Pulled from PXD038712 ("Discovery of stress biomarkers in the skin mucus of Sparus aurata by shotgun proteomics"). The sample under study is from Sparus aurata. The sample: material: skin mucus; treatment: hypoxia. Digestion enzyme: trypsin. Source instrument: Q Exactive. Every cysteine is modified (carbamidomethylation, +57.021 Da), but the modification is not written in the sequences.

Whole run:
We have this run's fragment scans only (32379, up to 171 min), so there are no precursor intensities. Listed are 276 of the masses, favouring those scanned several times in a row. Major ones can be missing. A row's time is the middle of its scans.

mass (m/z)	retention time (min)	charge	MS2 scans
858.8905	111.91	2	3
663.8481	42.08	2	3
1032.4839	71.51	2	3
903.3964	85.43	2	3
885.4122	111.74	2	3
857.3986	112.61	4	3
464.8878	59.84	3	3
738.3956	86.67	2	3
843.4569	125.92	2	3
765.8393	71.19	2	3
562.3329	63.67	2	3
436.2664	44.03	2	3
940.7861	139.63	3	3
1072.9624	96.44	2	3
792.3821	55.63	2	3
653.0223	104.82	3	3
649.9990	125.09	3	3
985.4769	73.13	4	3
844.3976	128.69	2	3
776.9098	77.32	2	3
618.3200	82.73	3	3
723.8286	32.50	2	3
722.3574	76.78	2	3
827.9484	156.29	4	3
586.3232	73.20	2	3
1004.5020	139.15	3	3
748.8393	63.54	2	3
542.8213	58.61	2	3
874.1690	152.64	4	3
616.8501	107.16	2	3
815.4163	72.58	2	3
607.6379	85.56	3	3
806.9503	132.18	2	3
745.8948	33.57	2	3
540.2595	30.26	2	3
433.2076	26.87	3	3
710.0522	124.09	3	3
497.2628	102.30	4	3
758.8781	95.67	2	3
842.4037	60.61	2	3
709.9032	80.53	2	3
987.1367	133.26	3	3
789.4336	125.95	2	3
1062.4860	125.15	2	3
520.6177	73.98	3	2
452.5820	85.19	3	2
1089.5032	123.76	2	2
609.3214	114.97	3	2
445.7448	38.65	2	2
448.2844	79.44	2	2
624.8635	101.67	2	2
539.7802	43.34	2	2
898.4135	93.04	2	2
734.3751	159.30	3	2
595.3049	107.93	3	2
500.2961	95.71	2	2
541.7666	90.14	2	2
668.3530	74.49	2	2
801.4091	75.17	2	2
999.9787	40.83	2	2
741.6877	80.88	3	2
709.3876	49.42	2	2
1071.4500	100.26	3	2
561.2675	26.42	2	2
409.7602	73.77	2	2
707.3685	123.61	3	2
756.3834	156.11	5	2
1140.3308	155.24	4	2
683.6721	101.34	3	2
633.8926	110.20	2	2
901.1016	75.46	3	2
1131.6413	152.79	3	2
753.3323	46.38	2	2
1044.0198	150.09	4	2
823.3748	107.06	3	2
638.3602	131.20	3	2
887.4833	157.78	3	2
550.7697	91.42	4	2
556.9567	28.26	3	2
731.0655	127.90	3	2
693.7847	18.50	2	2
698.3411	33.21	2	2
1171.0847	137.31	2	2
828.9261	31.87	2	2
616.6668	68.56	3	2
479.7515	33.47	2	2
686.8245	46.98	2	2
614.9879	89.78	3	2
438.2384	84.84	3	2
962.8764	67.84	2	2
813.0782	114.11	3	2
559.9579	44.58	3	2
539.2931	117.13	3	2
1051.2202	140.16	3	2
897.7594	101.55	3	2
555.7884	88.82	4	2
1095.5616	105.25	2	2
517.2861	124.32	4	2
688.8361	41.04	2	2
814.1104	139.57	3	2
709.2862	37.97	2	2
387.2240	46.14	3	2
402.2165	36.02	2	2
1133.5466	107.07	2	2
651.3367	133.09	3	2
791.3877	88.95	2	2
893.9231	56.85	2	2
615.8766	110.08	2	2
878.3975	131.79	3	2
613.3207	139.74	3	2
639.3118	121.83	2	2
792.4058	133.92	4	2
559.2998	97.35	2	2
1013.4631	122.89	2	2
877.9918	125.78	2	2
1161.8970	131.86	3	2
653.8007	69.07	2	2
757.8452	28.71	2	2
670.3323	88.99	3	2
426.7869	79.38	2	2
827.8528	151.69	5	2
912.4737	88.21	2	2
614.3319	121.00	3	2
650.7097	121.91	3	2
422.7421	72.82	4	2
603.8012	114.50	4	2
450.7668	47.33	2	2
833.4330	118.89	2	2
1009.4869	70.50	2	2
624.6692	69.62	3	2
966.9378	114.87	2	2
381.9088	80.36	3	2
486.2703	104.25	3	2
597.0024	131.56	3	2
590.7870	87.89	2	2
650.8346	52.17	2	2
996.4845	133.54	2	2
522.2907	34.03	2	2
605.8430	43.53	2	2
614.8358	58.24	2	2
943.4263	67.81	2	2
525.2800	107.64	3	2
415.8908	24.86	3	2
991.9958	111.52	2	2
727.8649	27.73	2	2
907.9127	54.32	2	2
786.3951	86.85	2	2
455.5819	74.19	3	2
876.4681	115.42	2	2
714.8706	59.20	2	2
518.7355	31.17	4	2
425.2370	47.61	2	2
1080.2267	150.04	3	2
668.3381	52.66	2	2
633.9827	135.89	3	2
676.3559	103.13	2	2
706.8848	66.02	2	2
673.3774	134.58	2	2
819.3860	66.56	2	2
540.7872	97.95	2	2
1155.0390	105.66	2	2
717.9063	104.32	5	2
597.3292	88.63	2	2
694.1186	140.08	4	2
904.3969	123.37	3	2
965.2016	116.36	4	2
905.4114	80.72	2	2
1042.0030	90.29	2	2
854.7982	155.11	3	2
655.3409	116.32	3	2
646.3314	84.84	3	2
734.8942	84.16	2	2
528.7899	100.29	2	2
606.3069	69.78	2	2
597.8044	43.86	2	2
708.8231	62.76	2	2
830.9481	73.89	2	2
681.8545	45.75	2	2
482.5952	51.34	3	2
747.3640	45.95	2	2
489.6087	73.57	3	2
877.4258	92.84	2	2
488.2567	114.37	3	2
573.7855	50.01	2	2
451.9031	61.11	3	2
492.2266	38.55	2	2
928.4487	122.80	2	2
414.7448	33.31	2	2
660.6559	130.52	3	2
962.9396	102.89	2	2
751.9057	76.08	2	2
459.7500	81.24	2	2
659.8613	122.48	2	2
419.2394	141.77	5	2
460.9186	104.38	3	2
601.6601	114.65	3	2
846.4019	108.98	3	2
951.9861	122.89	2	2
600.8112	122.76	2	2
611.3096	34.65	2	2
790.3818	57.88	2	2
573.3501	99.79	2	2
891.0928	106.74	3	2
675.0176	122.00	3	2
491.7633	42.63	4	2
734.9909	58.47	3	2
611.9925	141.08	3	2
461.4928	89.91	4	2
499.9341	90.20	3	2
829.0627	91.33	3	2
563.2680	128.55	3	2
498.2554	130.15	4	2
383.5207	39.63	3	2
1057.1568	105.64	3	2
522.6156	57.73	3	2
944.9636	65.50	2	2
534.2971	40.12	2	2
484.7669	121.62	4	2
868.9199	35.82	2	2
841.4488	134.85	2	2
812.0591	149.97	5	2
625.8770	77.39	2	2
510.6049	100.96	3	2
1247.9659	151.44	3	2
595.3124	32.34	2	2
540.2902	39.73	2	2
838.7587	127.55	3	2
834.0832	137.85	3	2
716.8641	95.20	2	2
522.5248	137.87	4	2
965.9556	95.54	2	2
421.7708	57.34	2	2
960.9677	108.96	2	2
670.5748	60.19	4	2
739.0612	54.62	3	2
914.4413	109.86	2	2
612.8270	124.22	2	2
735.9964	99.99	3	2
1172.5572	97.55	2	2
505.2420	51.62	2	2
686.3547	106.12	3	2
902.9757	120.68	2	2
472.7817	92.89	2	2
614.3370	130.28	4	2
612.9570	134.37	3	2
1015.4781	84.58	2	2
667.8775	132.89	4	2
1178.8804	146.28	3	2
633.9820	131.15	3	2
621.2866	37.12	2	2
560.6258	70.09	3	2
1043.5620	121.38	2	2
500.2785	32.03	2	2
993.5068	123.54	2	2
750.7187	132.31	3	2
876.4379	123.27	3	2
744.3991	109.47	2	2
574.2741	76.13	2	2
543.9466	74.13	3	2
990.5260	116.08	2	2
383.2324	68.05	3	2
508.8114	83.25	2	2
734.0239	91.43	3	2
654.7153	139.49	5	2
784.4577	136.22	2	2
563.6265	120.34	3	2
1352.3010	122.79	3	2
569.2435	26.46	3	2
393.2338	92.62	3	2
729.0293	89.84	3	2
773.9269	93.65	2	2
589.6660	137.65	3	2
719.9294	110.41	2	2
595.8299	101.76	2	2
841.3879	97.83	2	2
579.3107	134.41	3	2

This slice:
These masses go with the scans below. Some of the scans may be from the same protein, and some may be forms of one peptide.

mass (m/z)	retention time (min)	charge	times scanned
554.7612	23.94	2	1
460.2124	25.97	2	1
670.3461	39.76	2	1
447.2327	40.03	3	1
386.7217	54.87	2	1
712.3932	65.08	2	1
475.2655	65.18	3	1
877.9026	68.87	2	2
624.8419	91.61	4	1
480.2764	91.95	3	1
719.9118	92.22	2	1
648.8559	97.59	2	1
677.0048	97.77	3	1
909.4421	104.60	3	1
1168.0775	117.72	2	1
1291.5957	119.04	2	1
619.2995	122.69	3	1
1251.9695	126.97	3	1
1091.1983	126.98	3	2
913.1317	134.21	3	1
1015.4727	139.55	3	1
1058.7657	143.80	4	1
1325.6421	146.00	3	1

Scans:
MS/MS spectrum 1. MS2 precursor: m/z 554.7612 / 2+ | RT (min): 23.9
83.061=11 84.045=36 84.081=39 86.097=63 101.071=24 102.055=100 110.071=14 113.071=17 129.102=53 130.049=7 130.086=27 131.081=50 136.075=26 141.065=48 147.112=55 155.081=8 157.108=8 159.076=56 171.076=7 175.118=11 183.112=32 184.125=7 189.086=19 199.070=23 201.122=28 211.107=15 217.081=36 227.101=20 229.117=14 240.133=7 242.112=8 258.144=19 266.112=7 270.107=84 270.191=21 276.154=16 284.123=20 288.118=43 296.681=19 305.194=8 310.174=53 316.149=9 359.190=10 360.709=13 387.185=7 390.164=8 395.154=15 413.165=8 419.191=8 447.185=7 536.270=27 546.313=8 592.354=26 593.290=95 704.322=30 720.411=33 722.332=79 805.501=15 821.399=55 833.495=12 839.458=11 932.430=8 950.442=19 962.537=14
Matches:
1) ASEVEGPEYK - confident
Protein: AHNAK nucleoprotein (AHNAK, A0A671VWS5)
Interpreted peaks: imm(E-H2O) at 84.045, imm(K-NH3) at 84.081, imm(E) at 102.055, y1-H2O at 129.102, y1-NH3 at 130.086, a2 at 131.081, imm(Y) at 136.075, b2-H2O at 141.065, y1 at 147.112, int(GP) at 155.081, b2 at 159.076, int(SE-CO) at 189.086, int(SE-H2O) at 199.070, int(EV-CO) at 201.122, int(EV-H2O) at 211.107, int(SE) at 217.081, int(PE) at 227.101, int(EV) at 229.117, int(EGP-H2O) at 266.112, b3-H2O at 270.107, int(EGP) at 284.123, b3 at 288.118, y2 at 310.174, int(SEV) at 316.149, a4 at 359.190, b4 at 387.185, int(PEY) at 390.164, int(EGPE) at 413.165, int(GPEY) at 447.185, y4 at 536.270, y5 at 593.290, y6-H2O at 704.322, y6 at 722.332, y7 at 821.399, y8-H2O at 932.430, y8 at 950.442
Likely co-fragmented peptide: RLPPQQIEK/2 at m/z 554.83, with b2 at 270.191, y2 at 276.154, b5 at 592.354, b6 at 720.411, b7 at 833.495, y7 at 839.458, b8 at 962.537

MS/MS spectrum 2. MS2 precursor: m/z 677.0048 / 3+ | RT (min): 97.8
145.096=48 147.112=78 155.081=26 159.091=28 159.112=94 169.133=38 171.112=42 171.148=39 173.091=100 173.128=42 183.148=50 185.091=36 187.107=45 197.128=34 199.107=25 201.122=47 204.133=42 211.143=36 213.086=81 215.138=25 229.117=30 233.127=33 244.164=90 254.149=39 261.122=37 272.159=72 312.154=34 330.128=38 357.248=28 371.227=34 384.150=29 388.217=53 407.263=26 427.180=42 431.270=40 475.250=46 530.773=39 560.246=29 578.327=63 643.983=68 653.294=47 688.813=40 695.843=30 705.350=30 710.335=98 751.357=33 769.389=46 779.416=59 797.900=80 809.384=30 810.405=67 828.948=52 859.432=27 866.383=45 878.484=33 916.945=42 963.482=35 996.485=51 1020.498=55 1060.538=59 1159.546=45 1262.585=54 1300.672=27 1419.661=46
Matches:
1) VPDVDIKGPEIDFESPSGK - probable
Protein: AHNAK nucleoprotein (AHNAK, A0A671VWS5)
Interpreted peaks: y1 at 147.112, a2 at 169.133, y2-NH3 at 187.107, b2 at 197.128, y2 at 204.133, b3 at 312.154, int(DVD) at 330.128, y4 at 388.217, int(PDVD) at 427.180, y5 at 475.250, y18+++ at 643.983, y13++ at 695.843, y7 at 751.357, y16++ at 859.432, y8 at 866.383, y17++ at 916.945, y12 at 1262.585
Likely co-fragmented peptide: EGIDPTPYYWYTDQRK/3 at m/z 677.99, with y3 at 431.270, b7 at 710.335, y6 at 810.405, y7 at 996.485, y8 at 1159.546, y10 at 1419.661

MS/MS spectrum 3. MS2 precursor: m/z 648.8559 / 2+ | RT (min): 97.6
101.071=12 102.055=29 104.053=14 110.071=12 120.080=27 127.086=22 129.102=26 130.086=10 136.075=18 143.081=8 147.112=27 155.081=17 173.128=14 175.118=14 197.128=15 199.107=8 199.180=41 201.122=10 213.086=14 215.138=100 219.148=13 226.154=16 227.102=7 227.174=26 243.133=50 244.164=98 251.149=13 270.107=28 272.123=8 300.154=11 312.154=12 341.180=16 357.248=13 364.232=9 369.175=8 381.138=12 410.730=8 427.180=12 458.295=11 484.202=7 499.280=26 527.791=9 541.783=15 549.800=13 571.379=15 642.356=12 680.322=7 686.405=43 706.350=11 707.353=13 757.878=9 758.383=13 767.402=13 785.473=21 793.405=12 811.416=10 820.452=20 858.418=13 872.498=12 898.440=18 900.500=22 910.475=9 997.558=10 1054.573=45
Matches:
1) LEGPDVDLTLPK - confident
Protein: AHNAK nucleoprotein (AHNAK, A0A671VWS5)
Interpreted peaks: imm(E) at 102.055, int(GP-CO) at 127.086, y1-H2O at 129.102, y1-NH3 at 130.086, y1 at 147.112, int(GP) at 155.081, int(PD) at 213.086, a2 at 215.138, y2-H2O at 226.154, b2 at 243.133, y2 at 244.164, int(GPD) at 270.107, b3 at 300.154, int(PDV) at 312.154, y3 at 357.248, int(GPDV) at 369.175, int(PDVD) at 427.180, y4 at 458.295, y9++ at 499.280, y10++ at 527.791, y5 at 571.379, y6 at 686.405, y7 at 785.473, y8 at 900.500, y9 at 997.558, y10 at 1054.573

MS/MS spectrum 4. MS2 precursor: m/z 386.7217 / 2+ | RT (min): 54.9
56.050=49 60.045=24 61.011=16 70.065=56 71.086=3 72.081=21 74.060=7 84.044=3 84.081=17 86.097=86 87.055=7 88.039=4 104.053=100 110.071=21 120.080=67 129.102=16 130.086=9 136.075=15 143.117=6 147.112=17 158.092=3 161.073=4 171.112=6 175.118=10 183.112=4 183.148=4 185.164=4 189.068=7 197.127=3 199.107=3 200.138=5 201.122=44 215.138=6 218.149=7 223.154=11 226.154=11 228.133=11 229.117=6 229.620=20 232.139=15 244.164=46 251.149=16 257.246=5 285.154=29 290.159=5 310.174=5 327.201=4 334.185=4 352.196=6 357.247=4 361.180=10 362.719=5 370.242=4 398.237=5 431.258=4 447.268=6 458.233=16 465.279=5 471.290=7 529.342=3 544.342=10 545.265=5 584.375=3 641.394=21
Matches:
1) MGINLPK - confident
Protein: AHNAK nucleoprotein (AHNAK, A0A671VWS5)
Interpreted peaks: imm(P) at 70.065, imm(K-NH3) at 84.081, imm(L/I) at 86.097, imm(N) at 87.055, imm(M) at 104.053, y1-H2O at 129.102, y1-NH3 at 130.086, y1 at 147.112, a2 at 161.073, b2 at 189.068, y2-H2O at 226.154, y2 at 244.164, int(GIN) at 285.154, y3 at 357.247, int(GINL) at 398.237, y4 at 471.290, y5 at 584.375, y6 at 641.394

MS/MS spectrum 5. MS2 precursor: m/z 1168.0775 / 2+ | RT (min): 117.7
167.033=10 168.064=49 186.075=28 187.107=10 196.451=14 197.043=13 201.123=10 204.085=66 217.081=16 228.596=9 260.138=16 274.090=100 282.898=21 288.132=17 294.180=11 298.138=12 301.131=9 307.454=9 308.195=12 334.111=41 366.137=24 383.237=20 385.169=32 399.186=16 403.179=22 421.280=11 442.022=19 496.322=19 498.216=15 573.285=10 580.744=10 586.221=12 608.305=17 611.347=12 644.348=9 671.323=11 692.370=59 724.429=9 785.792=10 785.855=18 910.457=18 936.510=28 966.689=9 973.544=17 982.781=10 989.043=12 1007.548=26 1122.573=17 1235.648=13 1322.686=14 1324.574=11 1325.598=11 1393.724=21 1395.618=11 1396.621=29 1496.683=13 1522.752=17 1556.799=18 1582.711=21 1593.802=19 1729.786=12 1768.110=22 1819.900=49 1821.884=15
Matches:
1) TDVSLPEAEASLDAPDIDIHVK - probable
Protein: AHNAK nucleoprotein (AHNAK, A0A671VWS5)
Interpreted peaks: b2 at 217.081, b3-H2O at 298.138, y3 at 383.237, b4-H2O at 385.169, b4 at 403.179, y4 at 496.322, int(PEAEA) at 498.216, y5 at 611.347, y6 at 724.429, y17++ at 910.457, y8 at 936.510, y9 at 1007.548, y10 at 1122.573, y11 at 1235.648, y12 at 1322.686, y13 at 1393.724, y14 at 1522.752, y15 at 1593.802, y17 at 1819.900

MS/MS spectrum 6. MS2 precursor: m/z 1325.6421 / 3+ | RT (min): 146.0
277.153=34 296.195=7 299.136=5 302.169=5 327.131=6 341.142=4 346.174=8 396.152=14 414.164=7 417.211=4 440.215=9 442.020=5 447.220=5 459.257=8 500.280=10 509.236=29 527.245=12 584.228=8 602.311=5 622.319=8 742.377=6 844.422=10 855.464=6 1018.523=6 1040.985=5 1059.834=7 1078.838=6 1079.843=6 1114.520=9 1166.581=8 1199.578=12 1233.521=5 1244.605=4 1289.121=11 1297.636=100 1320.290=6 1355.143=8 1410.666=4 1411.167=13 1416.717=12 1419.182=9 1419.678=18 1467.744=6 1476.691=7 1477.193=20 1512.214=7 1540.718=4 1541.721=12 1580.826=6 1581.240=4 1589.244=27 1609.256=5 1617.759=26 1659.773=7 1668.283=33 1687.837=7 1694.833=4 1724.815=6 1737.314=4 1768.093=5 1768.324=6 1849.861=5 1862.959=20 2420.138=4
Matches:
1) IYYSITGPGADQDPVGLFFMDRDNGNLYLNQPLDR - confident
Protein: Cadherin-1 (CDH1, A0A0E3DBY0)
Interpreted peaks: b2 at 277.153, int(YY-CO) at 299.136, int(SIT) at 302.169, int(YY) at 327.131, int(QDP) at 341.142, int(YYS-H2O) at 396.152, int(YYS) at 414.164, b3 at 440.215, y4 at 500.280, b4-H2O at 509.236, b4 at 527.245, int(PGADQD) at 584.228, b5-H2O at 622.319, y6 at 742.377, y14++ at 844.422, y7 at 855.464, y8 at 1018.523, y17++ at 1040.985, y18++ at 1114.520, y20++ at 1199.578, y22-NH3++ at 1289.121, y22++ at 1297.636, y23++ at 1355.143, y24-NH3++ at 1410.666, y24-NH3++ isotope at 1411.167, y12 at 1416.717, y24++ at 1419.182, y24++ isotope at 1419.678, y25++ at 1476.691, y25++ isotope at 1477.193, y26++ at 1512.214, y27++ at 1540.718, y28++ at 1589.244, y29-NH3++ at 1609.256, y29++ at 1617.759, y30-NH3++ at 1659.773, y30++ at 1668.283, y14 at 1687.837, y31++ at 1724.815, y32++ at 1768.324, y33++ at 1849.861

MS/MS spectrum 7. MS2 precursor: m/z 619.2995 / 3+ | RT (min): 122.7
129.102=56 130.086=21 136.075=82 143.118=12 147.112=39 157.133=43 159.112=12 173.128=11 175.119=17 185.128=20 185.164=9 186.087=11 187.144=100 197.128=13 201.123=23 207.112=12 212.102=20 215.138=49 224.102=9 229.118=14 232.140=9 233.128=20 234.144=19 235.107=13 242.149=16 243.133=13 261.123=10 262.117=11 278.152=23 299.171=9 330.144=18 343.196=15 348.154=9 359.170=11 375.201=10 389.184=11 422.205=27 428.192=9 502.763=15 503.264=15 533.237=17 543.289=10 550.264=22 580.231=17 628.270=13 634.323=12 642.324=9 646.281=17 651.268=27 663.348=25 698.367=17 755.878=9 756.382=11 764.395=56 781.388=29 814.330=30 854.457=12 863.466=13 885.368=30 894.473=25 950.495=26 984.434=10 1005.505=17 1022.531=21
Matches:
1) DGPSFAAPYSVTLQGMSK - confident
Protein: Cadherin-1 (CDH1, A0A0E3DBY0)
Interpreted peaks: y1-H2O at 129.102, y1-NH3 at 130.086, imm(Y) at 136.075, y1 at 147.112, y2 at 234.144, int(LQG) at 299.171, int(TLQ) at 343.196, y3-NH3 at 348.154, y4 at 422.205, y5-NH3 at 533.237, y5 at 550.264, b7-H2O at 628.270, b7 at 646.281, y6 at 663.348, y7 at 764.395, y8 at 863.466, y9 at 950.495

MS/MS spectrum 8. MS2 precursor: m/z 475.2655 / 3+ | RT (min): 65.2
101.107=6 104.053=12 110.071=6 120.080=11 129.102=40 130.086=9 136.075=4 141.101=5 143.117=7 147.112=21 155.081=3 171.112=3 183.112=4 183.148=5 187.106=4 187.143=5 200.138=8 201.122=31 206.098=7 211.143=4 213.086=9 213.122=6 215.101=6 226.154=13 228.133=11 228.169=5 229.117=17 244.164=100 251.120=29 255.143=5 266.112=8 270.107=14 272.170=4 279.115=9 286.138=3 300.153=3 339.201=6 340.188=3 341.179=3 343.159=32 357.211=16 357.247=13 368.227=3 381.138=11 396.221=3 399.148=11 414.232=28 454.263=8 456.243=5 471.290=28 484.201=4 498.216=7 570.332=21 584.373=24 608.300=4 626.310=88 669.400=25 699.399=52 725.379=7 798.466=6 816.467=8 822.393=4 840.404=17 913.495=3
Matches:
1) KVEGPDVDINLPK - confident
Protein: AHNAK nucleoprotein (AHNAK, A0A671VWS5)
Interpreted peaks: a1 at 101.107, y1-H2O at 129.102, y1-NH3 at 130.086, y1 at 147.112, int(GP) at 155.081, int(DV-CO) at 187.106, int(IN-CO) at 200.138, int(VE-CO) at 201.122, b2-NH3 at 211.143, int(PD) at 213.086, int(DV) at 215.101, y2-H2O at 226.154, int(IN) at 228.133, b2 at 228.169, int(VE) at 229.117, y2 at 244.164, int(GPD) at 270.107, int(VEG) at 286.138, b3-H2O at 339.201, b3-NH3 at 340.188, int(DIN) at 343.159, b3 at 357.211, y3 at 357.247, b4-H2O at 396.221, int(EGPD) at 399.148, b4 at 414.232, y4-NH3 at 454.263, int(DINL) at 456.243, y4 at 471.290, y5 at 584.373, b6-H2O at 608.300, b6 at 626.310, y6 at 699.399, b7 at 725.379, y7 at 798.466, b8-H2O at 822.393, b8 at 840.404, y8 at 913.495

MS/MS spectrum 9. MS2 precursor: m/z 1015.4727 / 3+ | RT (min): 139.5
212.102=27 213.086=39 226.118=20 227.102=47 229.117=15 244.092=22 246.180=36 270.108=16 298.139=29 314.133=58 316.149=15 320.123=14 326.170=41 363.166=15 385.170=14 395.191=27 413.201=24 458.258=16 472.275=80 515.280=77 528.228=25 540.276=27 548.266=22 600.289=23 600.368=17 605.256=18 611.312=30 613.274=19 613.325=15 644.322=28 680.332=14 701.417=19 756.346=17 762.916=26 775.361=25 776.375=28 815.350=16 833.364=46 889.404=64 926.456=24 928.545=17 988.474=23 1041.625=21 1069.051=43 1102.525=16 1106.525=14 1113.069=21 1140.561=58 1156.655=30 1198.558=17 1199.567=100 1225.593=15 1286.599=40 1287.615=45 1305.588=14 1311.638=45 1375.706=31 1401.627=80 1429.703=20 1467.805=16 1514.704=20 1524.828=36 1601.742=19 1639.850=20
Matches:
1) GEGFDVDLPSAGLNASIDSPNVNMEGPDVK - confident
Protein: AHNAK nucleoprotein (AHNAK, A0A671VWS5)
Interpreted peaks: b3 at 244.092, y2 at 246.180, int(GPD) at 270.108, int(SID-H2O) at 298.139, int(SID) at 316.149, int(GFD) at 320.123, int(DLP) at 326.170, int(DLPS) at 413.201, y4 at 458.258, y5 at 515.280, int(PSAGLN) at 540.276, y11++ at 600.289, b6 at 605.256, y6 at 644.322, y7 at 775.361, b8-H2O at 815.350, b8 at 833.364, y8 at 889.404, y9 at 988.474, y10 at 1102.525, y22++ at 1106.525, y11 at 1199.567, y12 at 1286.599, y13 at 1401.627, y14 at 1514.704, y15 at 1601.742

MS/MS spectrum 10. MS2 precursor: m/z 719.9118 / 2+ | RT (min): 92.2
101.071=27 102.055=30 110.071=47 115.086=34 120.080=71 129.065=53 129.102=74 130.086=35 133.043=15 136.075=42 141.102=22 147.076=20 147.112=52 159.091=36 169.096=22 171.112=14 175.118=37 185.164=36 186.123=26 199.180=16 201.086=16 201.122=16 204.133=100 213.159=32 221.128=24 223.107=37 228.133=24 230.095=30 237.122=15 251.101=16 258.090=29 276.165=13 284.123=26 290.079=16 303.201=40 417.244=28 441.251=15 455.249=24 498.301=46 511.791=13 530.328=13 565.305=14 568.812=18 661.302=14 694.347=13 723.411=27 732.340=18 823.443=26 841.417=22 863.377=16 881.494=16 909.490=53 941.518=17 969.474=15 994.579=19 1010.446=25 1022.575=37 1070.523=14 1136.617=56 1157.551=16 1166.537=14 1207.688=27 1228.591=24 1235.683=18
Matches:
1) IIRDPAGWLNVGK - confident
Protein: Cadherin-1 (CDH1, A0A0E3DBY0)
Interpreted peaks: y1-H2O at 129.102, y1-NH3 at 130.086, y1 at 147.112, imm(W) at 159.091, y2-H2O at 186.123, a2 at 199.180, y2 at 204.133, int(DPA) at 284.123, y3 at 303.201, y4 at 417.244, b8++ at 455.249, b4 at 498.301, b9++ at 511.791, y5 at 530.328, b10++ at 568.812, b7 at 723.411, a8 at 881.494, b8 at 909.490, y9 at 941.518, a9 at 994.579, b9 at 1022.575, b10 at 1136.617, a11 at 1207.688, b11 at 1235.683

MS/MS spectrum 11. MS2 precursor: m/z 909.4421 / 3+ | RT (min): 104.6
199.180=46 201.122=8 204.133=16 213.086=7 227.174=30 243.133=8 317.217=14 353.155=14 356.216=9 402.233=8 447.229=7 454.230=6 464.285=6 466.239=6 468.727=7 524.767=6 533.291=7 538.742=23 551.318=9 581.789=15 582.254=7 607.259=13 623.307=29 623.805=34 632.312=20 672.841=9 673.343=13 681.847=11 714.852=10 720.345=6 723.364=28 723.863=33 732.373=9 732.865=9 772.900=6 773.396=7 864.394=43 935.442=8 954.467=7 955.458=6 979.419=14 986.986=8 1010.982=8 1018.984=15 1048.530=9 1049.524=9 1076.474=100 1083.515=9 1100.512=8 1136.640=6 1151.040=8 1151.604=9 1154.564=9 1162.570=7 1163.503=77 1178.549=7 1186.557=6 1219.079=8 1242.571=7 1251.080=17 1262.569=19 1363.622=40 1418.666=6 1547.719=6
Matches: no confident match

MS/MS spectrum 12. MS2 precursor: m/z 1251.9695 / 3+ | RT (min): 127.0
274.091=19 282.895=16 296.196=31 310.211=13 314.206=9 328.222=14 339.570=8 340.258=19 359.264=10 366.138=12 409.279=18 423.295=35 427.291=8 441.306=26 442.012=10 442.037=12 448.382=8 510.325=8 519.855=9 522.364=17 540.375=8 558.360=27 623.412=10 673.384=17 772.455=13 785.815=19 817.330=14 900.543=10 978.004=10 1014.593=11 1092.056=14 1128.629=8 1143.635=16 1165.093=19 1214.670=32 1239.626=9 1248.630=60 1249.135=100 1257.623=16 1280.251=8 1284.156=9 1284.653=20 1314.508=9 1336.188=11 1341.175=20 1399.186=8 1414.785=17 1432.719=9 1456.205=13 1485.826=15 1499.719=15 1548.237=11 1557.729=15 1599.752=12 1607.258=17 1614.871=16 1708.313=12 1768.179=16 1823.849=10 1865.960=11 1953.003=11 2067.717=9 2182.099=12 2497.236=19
Matches:
1) IILTVTDSNDNAPAFTQSSYEATVAENKVDAQIVK as its M+1 isotope - likely
2) IILTVTDSNDNAPAFTQ(+0.98)SSYEATVAENKVDAQIVK - unlikely
A deamidated peptide is hard to tell from a heavier isotope of the unmodified one.
Protein: Cadherin-1 (CDH1, A0A0E3DBY0)
Interpreted peaks (first sequence): int(LTV-H2O) at 296.196, int(ILT-H2O) at 310.211, int(LTV) at 314.206, int(ILT) at 328.222, b3 at 340.258, y3 at 359.264, b4-H2O at 423.295, int(ILTV) at 427.291, b4 at 441.306, b5-H2O at 522.364, b5 at 540.375, y5 at 558.360, b6-H2O at 623.412, y6 at 673.384, y7 at 772.455, y8 at 900.543, y9 at 1014.593, y10 at 1143.635, y11 at 1214.670, b12-H2O at 1239.626, y23++ at 1248.630, y23++ isotope at 1249.135, b12 at 1257.623, y24++ at 1284.156, y24++ isotope at 1284.653, y25++ at 1341.175, y13 at 1414.785, y14 at 1485.826, y29-NH3++ at 1548.237, y30++ at 1607.258, y15 at 1614.871

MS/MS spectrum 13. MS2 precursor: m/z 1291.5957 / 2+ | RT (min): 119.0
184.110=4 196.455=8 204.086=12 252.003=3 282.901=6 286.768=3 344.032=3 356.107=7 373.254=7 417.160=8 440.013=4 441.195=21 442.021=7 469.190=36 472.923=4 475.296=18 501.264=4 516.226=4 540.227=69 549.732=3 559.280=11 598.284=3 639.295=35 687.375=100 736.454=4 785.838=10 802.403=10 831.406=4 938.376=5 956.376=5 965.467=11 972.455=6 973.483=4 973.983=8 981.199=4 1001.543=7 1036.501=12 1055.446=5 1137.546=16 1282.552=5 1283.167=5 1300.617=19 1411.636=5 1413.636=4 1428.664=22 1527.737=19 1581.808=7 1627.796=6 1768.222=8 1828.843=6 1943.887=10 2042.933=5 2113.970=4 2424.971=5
Matches:
1) (-17.03)-QEDLAVDSDVVQYTAYDPDTARK - confident
Protein: Cadherin-1 (CDH1, A0A0E3DBY0)
Interpreted peaks: b3 at 356.107, int(VDSD) at 417.160, a4 at 441.195, b4 at 469.190, y4 at 475.296, b5 at 540.227, b6 at 639.295, y6 at 687.375, y7 at 802.403, b9-H2O at 938.376, b9 at 956.376, y8 at 965.467, y17++ at 972.455, y9 at 1036.501, b10 at 1055.446, y10 at 1137.546, y11 at 1300.617, y12-NH3 at 1411.636, y12 at 1428.664, y13 at 1527.737, y17 at 1943.887

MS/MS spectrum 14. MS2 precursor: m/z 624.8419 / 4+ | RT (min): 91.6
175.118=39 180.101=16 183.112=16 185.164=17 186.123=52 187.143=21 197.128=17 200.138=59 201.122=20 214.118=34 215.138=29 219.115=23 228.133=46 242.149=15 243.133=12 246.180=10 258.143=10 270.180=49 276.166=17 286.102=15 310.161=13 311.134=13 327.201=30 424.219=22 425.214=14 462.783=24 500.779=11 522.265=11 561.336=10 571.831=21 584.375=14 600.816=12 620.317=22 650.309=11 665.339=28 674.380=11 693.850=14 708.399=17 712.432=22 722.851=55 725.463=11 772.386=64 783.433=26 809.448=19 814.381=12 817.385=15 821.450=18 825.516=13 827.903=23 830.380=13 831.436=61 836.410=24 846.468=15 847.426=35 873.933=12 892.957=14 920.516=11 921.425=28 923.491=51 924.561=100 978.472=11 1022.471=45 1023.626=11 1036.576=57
Matches:
1) KIQTLQLQVDEAEERELAVQR - probable
Protein: Tropomyosin 4b (tpm4b, A0A671YX44)
Interpreted peaks: y1 at 175.118, y8++ at 500.779, b5 at 584.375, y10++ at 600.816, y11++ at 665.339, b6 at 712.432, y12++ at 722.851, y13++ at 772.386, b7 at 825.516, y14-NH3++ at 827.903, y14++ at 836.410, y15++ at 892.957

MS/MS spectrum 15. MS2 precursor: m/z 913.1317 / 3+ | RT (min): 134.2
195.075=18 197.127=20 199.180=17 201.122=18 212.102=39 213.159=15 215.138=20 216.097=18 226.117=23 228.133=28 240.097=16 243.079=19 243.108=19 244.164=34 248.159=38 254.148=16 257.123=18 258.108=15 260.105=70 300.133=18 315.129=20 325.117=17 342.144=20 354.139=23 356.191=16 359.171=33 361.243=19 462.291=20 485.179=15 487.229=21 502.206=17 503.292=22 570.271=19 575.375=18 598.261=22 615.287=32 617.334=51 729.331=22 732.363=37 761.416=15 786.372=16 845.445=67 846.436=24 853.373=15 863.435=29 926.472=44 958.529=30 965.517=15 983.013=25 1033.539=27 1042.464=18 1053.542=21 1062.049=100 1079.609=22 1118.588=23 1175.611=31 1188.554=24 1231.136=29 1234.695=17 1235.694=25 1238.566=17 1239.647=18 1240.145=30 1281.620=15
Matches:
1) MQQNLGTITGGDSNDRDFLVLTLTK - confident
Protein: Phosphatidylinositol 3,4,5-trisphosphate 3-phosphatase and dual-specificity protein phosphatase PTEN (ptenb, A0A671XGH0)
Interpreted peaks: int(TGG) at 216.097, b2-NH3 at 243.079, y2 at 248.159, b2 at 260.105, int(QNL) at 356.191, y3 at 361.243, y4 at 462.291, b4-NH3 at 485.179, b4 at 502.206, y5 at 575.375, b5-NH3 at 598.261, b5 at 615.287, y13++ at 761.416, y17++ at 926.472, y18++ at 983.013, y19++ at 1033.539, y20-NH3++ at 1053.542, y20++ at 1062.049, y21++ at 1118.588, y22++ at 1175.611, y23-NH3++ at 1231.136, y23++ at 1239.647, y23++ isotope at 1240.145

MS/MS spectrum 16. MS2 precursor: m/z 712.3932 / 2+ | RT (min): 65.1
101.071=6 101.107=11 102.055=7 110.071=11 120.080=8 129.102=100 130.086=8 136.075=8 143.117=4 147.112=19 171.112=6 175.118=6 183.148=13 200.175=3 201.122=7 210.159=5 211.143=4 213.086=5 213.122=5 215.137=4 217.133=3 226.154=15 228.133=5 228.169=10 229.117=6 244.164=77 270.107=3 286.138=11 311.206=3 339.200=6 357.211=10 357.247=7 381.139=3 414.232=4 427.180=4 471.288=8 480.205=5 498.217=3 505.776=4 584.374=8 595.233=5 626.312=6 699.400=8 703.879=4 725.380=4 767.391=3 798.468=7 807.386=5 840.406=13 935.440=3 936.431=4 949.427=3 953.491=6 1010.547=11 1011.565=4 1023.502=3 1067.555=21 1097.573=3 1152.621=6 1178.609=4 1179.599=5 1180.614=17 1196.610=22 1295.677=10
Same neutral mass as scan 8, in a different charge state and at about the same time. Recurring here: scan 8's b8, y1, y2, y3, y4, y5, y6 and y7.
Matches:
1) KVEGPDVDINLPK - confident
Protein: AHNAK nucleoprotein (AHNAK, A0A671VWS5)
Interpreted peaks: a1 at 101.107, imm(E) at 102.055, y1-H2O at 129.102, y1-NH3 at 130.086, y1 at 147.112, a2 at 200.175, int(VE-CO) at 201.122, b2-H2O at 210.159, b2-NH3 at 211.143, int(PD) at 213.086, y2-H2O at 226.154, int(IN) at 228.133, b2 at 228.169, int(VE) at 229.117, y2 at 244.164, int(GPD) at 270.107, int(VEG) at 286.138, b3-H2O at 339.200, b3 at 357.211, y3 at 357.247, b4 at 414.232, int(PDVD) at 427.180, y4 at 471.288, y9++ at 505.776, y5 at 584.374, b6 at 626.312, y6 at 699.400, precursor-NH3++ at 703.879, b7 at 725.380, y7 at 798.468, b8 at 840.406, b9 at 953.491, y9 at 1010.547, a11 at 1152.621, y11-H2O at 1178.609, b11 at 1180.614, y11 at 1196.610, y12 at 1295.677

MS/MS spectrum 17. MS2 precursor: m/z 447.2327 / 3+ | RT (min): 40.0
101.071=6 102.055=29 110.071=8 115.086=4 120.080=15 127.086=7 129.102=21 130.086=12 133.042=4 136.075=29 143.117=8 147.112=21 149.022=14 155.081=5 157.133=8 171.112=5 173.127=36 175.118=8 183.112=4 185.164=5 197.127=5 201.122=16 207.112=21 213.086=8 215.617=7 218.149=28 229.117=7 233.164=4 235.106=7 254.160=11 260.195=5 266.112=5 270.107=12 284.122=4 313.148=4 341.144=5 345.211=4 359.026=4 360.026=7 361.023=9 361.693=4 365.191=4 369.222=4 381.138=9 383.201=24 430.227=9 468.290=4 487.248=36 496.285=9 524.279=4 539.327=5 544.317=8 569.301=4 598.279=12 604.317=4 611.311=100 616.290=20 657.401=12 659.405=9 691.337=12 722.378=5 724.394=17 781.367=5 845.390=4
Matches:
1) RPEIDIEGPDAK - confident
Protein: AHNAK nucleoprotein (AHNAK, A0A671VWS5)
Interpreted peaks: imm(E) at 102.055, int(GP-CO) at 127.086, y1-H2O at 129.102, y1-NH3 at 130.086, y1 at 147.112, int(GP) at 155.081, y2-NH3 at 201.122, int(PD) at 213.086, y4++ at 215.617, y2 at 218.149, int(ID) at 229.117, b2 at 254.160, int(EGP-H2O) at 266.112, int(GPD) at 270.107, int(EGP) at 284.122, int(GPDA) at 341.144, y7++ at 365.191, b3 at 383.201, y4 at 430.227, a4 at 468.290, y5 at 487.248, b4 at 496.285, y6-H2O at 598.279, b5 at 611.311, y6 at 616.290, b6 at 724.394

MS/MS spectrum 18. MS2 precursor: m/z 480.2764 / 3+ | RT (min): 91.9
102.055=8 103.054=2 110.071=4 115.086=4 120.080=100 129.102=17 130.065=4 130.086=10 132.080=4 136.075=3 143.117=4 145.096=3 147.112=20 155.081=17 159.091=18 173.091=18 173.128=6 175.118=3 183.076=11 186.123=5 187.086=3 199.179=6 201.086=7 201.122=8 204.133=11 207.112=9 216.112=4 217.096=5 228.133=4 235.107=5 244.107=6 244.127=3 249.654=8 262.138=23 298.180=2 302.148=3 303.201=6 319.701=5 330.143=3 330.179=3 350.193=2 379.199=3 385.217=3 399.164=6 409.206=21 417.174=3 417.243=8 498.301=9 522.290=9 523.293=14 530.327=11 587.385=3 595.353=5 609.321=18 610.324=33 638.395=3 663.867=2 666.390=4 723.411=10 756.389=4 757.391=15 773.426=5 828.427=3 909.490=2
The same neutral mass as scan 10, at another charge and at about the same time. Recurring here: that scan's b4, b7, b8, y1, y2, y3, y4 and y5.
Matches:
1) IIRDPAGWLNVGK - confident
Protein: Cadherin-1 (CDH1, A0A0E3DBY0)
Interpreted peaks: y1-H2O at 129.102, y1-NH3 at 130.086, y1 at 147.112, imm(W) at 159.091, y2-H2O at 186.123, a2 at 199.179, y2 at 204.133, b4++ at 249.654, b5++ at 298.180, y3 at 303.201, y6-NH3++ at 350.193, int(IRD) at 385.217, y4 at 417.243, b4 at 498.301, y5 at 530.327, b5 at 595.353, a6 at 638.395, b6 at 666.390, b7 at 723.411, y7 at 773.426, b8 at 909.490

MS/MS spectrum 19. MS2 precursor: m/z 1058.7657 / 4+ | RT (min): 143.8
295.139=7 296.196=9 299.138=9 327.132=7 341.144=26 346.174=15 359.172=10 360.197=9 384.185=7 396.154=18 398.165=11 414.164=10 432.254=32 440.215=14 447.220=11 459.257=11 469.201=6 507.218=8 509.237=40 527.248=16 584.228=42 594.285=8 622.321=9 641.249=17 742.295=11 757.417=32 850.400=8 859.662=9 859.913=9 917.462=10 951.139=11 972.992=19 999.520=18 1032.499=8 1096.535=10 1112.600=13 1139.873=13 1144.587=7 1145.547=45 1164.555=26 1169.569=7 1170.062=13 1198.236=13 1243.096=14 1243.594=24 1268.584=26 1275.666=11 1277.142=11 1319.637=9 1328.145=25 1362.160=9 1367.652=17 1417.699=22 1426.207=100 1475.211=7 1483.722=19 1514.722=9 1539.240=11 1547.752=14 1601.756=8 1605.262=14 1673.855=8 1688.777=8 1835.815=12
Compared with scan 6, the neutral mass is about 257.13 Da heavier. Shared peaks include that scan's b3 and b4. Shifted by that mass: scan 6's y4 to 757.417 (y6 here), y6 to 999.520 (y8 here), y7 to 1112.600 (y9 here), y8 to 1275.666 (y10 here), y12 to 1673.855 (y14 here).
Matches:
1) IYYSITGPGADQDPVGLFFMDRDNGNLYLNQPLDREK - confident
Protein: Cadherin-1 (CDH1, A0A0E3DBY0)
Interpreted peaks: int(YY-CO) at 299.138, int(YY) at 327.132, int(QDP) at 341.144, int(YYS-H2O) at 396.154, int(YYS) at 414.164, y3 at 432.254, b3 at 440.215, int(PGADQ) at 469.201, b4-H2O at 509.237, b4 at 527.248, int(PGADQD) at 584.228, b5-H2O at 622.321, y6 at 757.417, y24+++ at 951.139, y16++ at 972.992, y8 at 999.520, y9 at 1112.600, y30+++ at 1145.547, y31+++ at 1164.555, y19++ at 1169.569, y19++ isotope at 1170.062, y32+++ at 1198.236, y20++ at 1243.096, y20++ isotope at 1243.594, y10 at 1275.666, b35+++ at 1319.637, y22++ at 1328.145, y24-NH3++ at 1417.699, y24++ at 1426.207, y25-NH3++ at 1475.211, y25++ at 1483.722, y26-NH3++ at 1539.240, y26++ at 1547.752, y27++ at 1605.262, y14 at 1673.855

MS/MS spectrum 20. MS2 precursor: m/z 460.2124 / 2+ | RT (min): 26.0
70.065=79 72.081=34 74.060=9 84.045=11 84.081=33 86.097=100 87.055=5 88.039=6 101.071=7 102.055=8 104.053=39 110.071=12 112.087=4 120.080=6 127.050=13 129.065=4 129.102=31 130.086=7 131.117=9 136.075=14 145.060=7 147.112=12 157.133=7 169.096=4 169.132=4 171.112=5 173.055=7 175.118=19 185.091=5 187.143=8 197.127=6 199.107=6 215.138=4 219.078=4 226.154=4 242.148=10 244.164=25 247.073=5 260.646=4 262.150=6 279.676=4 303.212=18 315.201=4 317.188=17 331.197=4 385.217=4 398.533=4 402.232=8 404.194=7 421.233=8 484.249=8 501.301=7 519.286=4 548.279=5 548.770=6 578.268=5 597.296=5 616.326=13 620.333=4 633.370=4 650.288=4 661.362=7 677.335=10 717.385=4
Matches:
1) GDMDVSAPK - confident
Protein: AHNAK nucleoprotein (AHNAK, A0A671VWS5)
Interpreted peaks: imm(P) at 70.065, imm(V) at 72.081, imm(K-NH3) at 84.081, imm(D) at 88.039, imm(M) at 104.053, y1-H2O at 129.102, y1-NH3 at 130.086, a2 at 145.060, y1 at 147.112, b2 at 173.055, y2-H2O at 226.154, y5-H2O++ at 242.148, y2 at 244.164, y3 at 315.201, y4 at 402.232, y5 at 501.301, y6 at 616.326

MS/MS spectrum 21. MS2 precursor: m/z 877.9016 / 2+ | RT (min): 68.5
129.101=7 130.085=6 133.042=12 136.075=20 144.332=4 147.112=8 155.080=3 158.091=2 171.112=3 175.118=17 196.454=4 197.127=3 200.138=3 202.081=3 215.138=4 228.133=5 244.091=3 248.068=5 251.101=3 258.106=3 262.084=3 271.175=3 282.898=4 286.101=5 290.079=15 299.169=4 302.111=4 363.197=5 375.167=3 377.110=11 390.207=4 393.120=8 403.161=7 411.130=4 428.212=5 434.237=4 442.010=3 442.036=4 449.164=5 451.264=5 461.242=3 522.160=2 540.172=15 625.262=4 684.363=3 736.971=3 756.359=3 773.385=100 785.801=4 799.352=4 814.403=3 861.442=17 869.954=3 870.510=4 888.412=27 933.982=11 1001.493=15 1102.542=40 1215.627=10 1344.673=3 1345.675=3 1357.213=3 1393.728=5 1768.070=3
Matches:
1) YSCEITLDPNTANTR - confident
Protein: Tripartite motif-containing protein 16-like (LOC115593625, A0A671Y2N3)
Interpreted peaks: imm(C(cam)) at 133.042, imm(Y) at 136.075, y1-NH3 at 158.091, y1 at 175.118, int(IT-H2O) at 197.127, int(IT) at 215.138, int(SC) at 248.068, b2 at 251.101, int(CE-CO) at 262.084, int(CE) at 290.079, int(SCE) at 377.110, y3 at 390.207, b3-H2O at 393.120, int(CEI) at 403.161, b3 at 411.130, y4 at 461.242, b4-H2O at 522.160, b4 at 540.172, y7-NH3 at 756.359, y7 at 773.385, y8 at 888.412, y9 at 1001.493, y10 at 1102.542, y11 at 1215.627, y12 at 1344.673, y12 isotope at 1345.675

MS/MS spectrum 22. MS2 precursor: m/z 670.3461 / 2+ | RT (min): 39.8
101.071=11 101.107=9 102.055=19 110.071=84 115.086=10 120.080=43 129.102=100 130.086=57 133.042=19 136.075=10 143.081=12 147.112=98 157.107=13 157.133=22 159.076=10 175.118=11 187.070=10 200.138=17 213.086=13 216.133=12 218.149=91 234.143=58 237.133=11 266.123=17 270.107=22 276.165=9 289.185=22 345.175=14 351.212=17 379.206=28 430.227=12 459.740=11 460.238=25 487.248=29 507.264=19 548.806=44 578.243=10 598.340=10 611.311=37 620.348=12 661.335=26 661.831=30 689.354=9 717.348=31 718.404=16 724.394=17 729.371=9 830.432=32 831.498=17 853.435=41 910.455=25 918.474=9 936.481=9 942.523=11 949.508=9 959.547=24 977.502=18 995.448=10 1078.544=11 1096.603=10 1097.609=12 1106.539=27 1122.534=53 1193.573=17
Same neutral mass as scan 17, at another charge and at about the same time. Recurring here: scan 17's b5, b6, y1, y2, y4 and y5.
Matches:
1) RPEIDIEGPDAK - confident
Protein: AHNAK nucleoprotein (AHNAK, A0A671VWS5)
Interpreted peaks: imm(K) at 101.107, imm(E) at 102.055, y1-H2O at 129.102, y1-NH3 at 130.086, y1 at 147.112, y2-H2O at 200.138, y2 at 218.149, b2-NH3 at 237.133, int(GPD) at 270.107, y4 at 430.227, y5 at 487.248, b5 at 611.311, precursor-H2O++ at 661.335, precursor-NH3++ at 661.831, b6 at 724.394, y7 at 729.371, b7 at 853.435, b8 at 910.455, b10 at 1122.534, b11 at 1193.573
Likely co-fragmented peptide: AAVHQLTQSLAAK/2 at m/z 669.38, with b2 at 143.081, y3 at 289.185, b4 at 379.206, b5 at 507.264, b6 at 620.348, y7 at 718.404, b9 at 936.481, y9 at 959.547, y10 at 1096.603

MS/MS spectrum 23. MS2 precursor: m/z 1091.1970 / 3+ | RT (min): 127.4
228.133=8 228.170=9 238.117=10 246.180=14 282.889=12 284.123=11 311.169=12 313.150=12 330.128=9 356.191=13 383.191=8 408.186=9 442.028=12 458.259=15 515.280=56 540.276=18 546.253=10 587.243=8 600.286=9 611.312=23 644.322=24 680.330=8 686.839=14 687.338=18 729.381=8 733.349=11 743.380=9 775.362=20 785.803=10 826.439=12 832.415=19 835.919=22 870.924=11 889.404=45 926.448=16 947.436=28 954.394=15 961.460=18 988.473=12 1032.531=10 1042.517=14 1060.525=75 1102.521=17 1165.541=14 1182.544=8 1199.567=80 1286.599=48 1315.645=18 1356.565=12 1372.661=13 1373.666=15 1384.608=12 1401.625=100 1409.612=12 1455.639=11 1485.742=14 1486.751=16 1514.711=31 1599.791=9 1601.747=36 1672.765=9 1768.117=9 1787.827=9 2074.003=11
Relative to scan 9, the neutral mass is about 227.17 Da heavier. The peaks in common include scan 9's y9, y10, y11, y11++, y12, y13, y14 and y15. Shifted by that mass: scan 9's b6 to 832.415 (b8 here), b8 to 1060.525 (b10 here).
Matches:
1) VKGEGFDVDLPSAGLNASIDSPNVNMEGPDVK - confident
Protein: AHNAK nucleoprotein (AHNAK, A0A671VWS5)
Interpreted peaks: int(LN) at 228.133, b2 at 228.170, y2 at 246.180, int(EGP) at 284.123, int(PNV) at 311.169, int(PSAG) at 313.150, int(DVD) at 330.128, int(AGLN) at 356.191, y4 at 458.259, y5 at 515.280, int(PSAGLN) at 540.276, y11++ at 600.286, y6 at 644.322, b14++ at 686.839, b14++ isotope at 687.338, b7 at 733.349, b15++ at 743.380, y7 at 775.362, b8 at 832.415, b17++ at 835.919, b18-NH3++ at 870.924, y8 at 889.404, b9 at 947.436, y9 at 988.473, a10 at 1032.531, b10-H2O at 1042.517, b10 at 1060.525, y10 at 1102.521, y11-NH3 at 1182.544, y11 at 1199.567, y12 at 1286.599, b13 at 1315.645, b14 at 1372.661, b14 isotope at 1373.666, y13-NH3 at 1384.608, y13 at 1401.625, b15 at 1485.742, b15 isotope at 1486.751, y14 at 1514.711, b16 at 1599.791, y15 at 1601.747, y16 at 1672.765

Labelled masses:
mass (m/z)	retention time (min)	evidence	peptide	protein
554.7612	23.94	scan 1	ASEVEGPEYK	AHNAK
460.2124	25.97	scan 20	GDMDVSAPK	AHNAK
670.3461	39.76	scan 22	RPEIDIEGPDAK	AHNAK
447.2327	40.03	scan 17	RPEIDIEGPDAK	AHNAK
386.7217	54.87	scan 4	MGINLPK	AHNAK
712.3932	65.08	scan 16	KVEGPDVDINLPK	AHNAK
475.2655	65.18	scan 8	KVEGPDVDINLPK	AHNAK
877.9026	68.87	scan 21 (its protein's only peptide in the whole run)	YSCEITLDPNTANTR	Tripartite motif-containing protein 16-like (A0A671Y2N3) (rests on one peptide)
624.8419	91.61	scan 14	KIQTLQLQVDEAEERELAVQR	tpm4b
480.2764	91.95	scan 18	IIRDPAGWLNVGK	CDH1
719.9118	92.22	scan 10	IIRDPAGWLNVGK	CDH1
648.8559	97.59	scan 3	LEGPDVDLTLPK	AHNAK
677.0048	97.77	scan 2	VPDVDIKGPEIDFESPSGK	AHNAK
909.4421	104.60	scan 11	unknown	-
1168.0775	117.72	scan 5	TDVSLPEAEASLDAPDIDIHVK	AHNAK
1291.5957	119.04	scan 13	(-17.03)-QEDLAVDSDVVQYTAYDPDTARK	CDH1
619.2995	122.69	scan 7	DGPSFAAPYSVTLQGMSK	CDH1
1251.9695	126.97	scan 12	IILTVTDSNDNAPAFTQSSYEATVAENKVDAQIVK as its M+1 isotope (uncertain)	CDH1
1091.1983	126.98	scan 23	VKGEGFDVDLPSAGLNASIDSPNVNMEGPDVK	AHNAK
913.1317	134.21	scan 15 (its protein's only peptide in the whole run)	MQQNLGTITGGDSNDRDFLVLTLTK	ptenb (rests on one peptide)
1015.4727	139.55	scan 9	GEGFDVDLPSAGLNASIDSPNVNMEGPDVK	AHNAK
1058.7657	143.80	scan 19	IYYSITGPGADQDPVGLFFMDRDNGNLYLNQPLDREK	CDH1
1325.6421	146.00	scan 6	IYYSITGPGADQDPVGLFFMDRDNGNLYLNQPLDR	CDH1

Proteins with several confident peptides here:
- Scans 1, 2, 3, 4, 5, 8, 9, 16, 17, 20, 22 and 23: 10 peptides of AHNAK nucleoprotein (AHNAK, A0A671VWS5). These scans cover residues 4841-4859, 5301-5313, 5327-5338, 5941-5952, 6004-6012, 6043-6049, 6123-6132, 6147-6168 and 6233-6264 of its 6582 residues.
- Scans 6, 7, 10, 12, 13, 18 and 19: 6 peptides of Cadherin-1 (CDH1, A0A0E3DBY0). These scans cover residues 212-248, 384-418, 520-542, 549-561 and 641-658 of its 902 residues.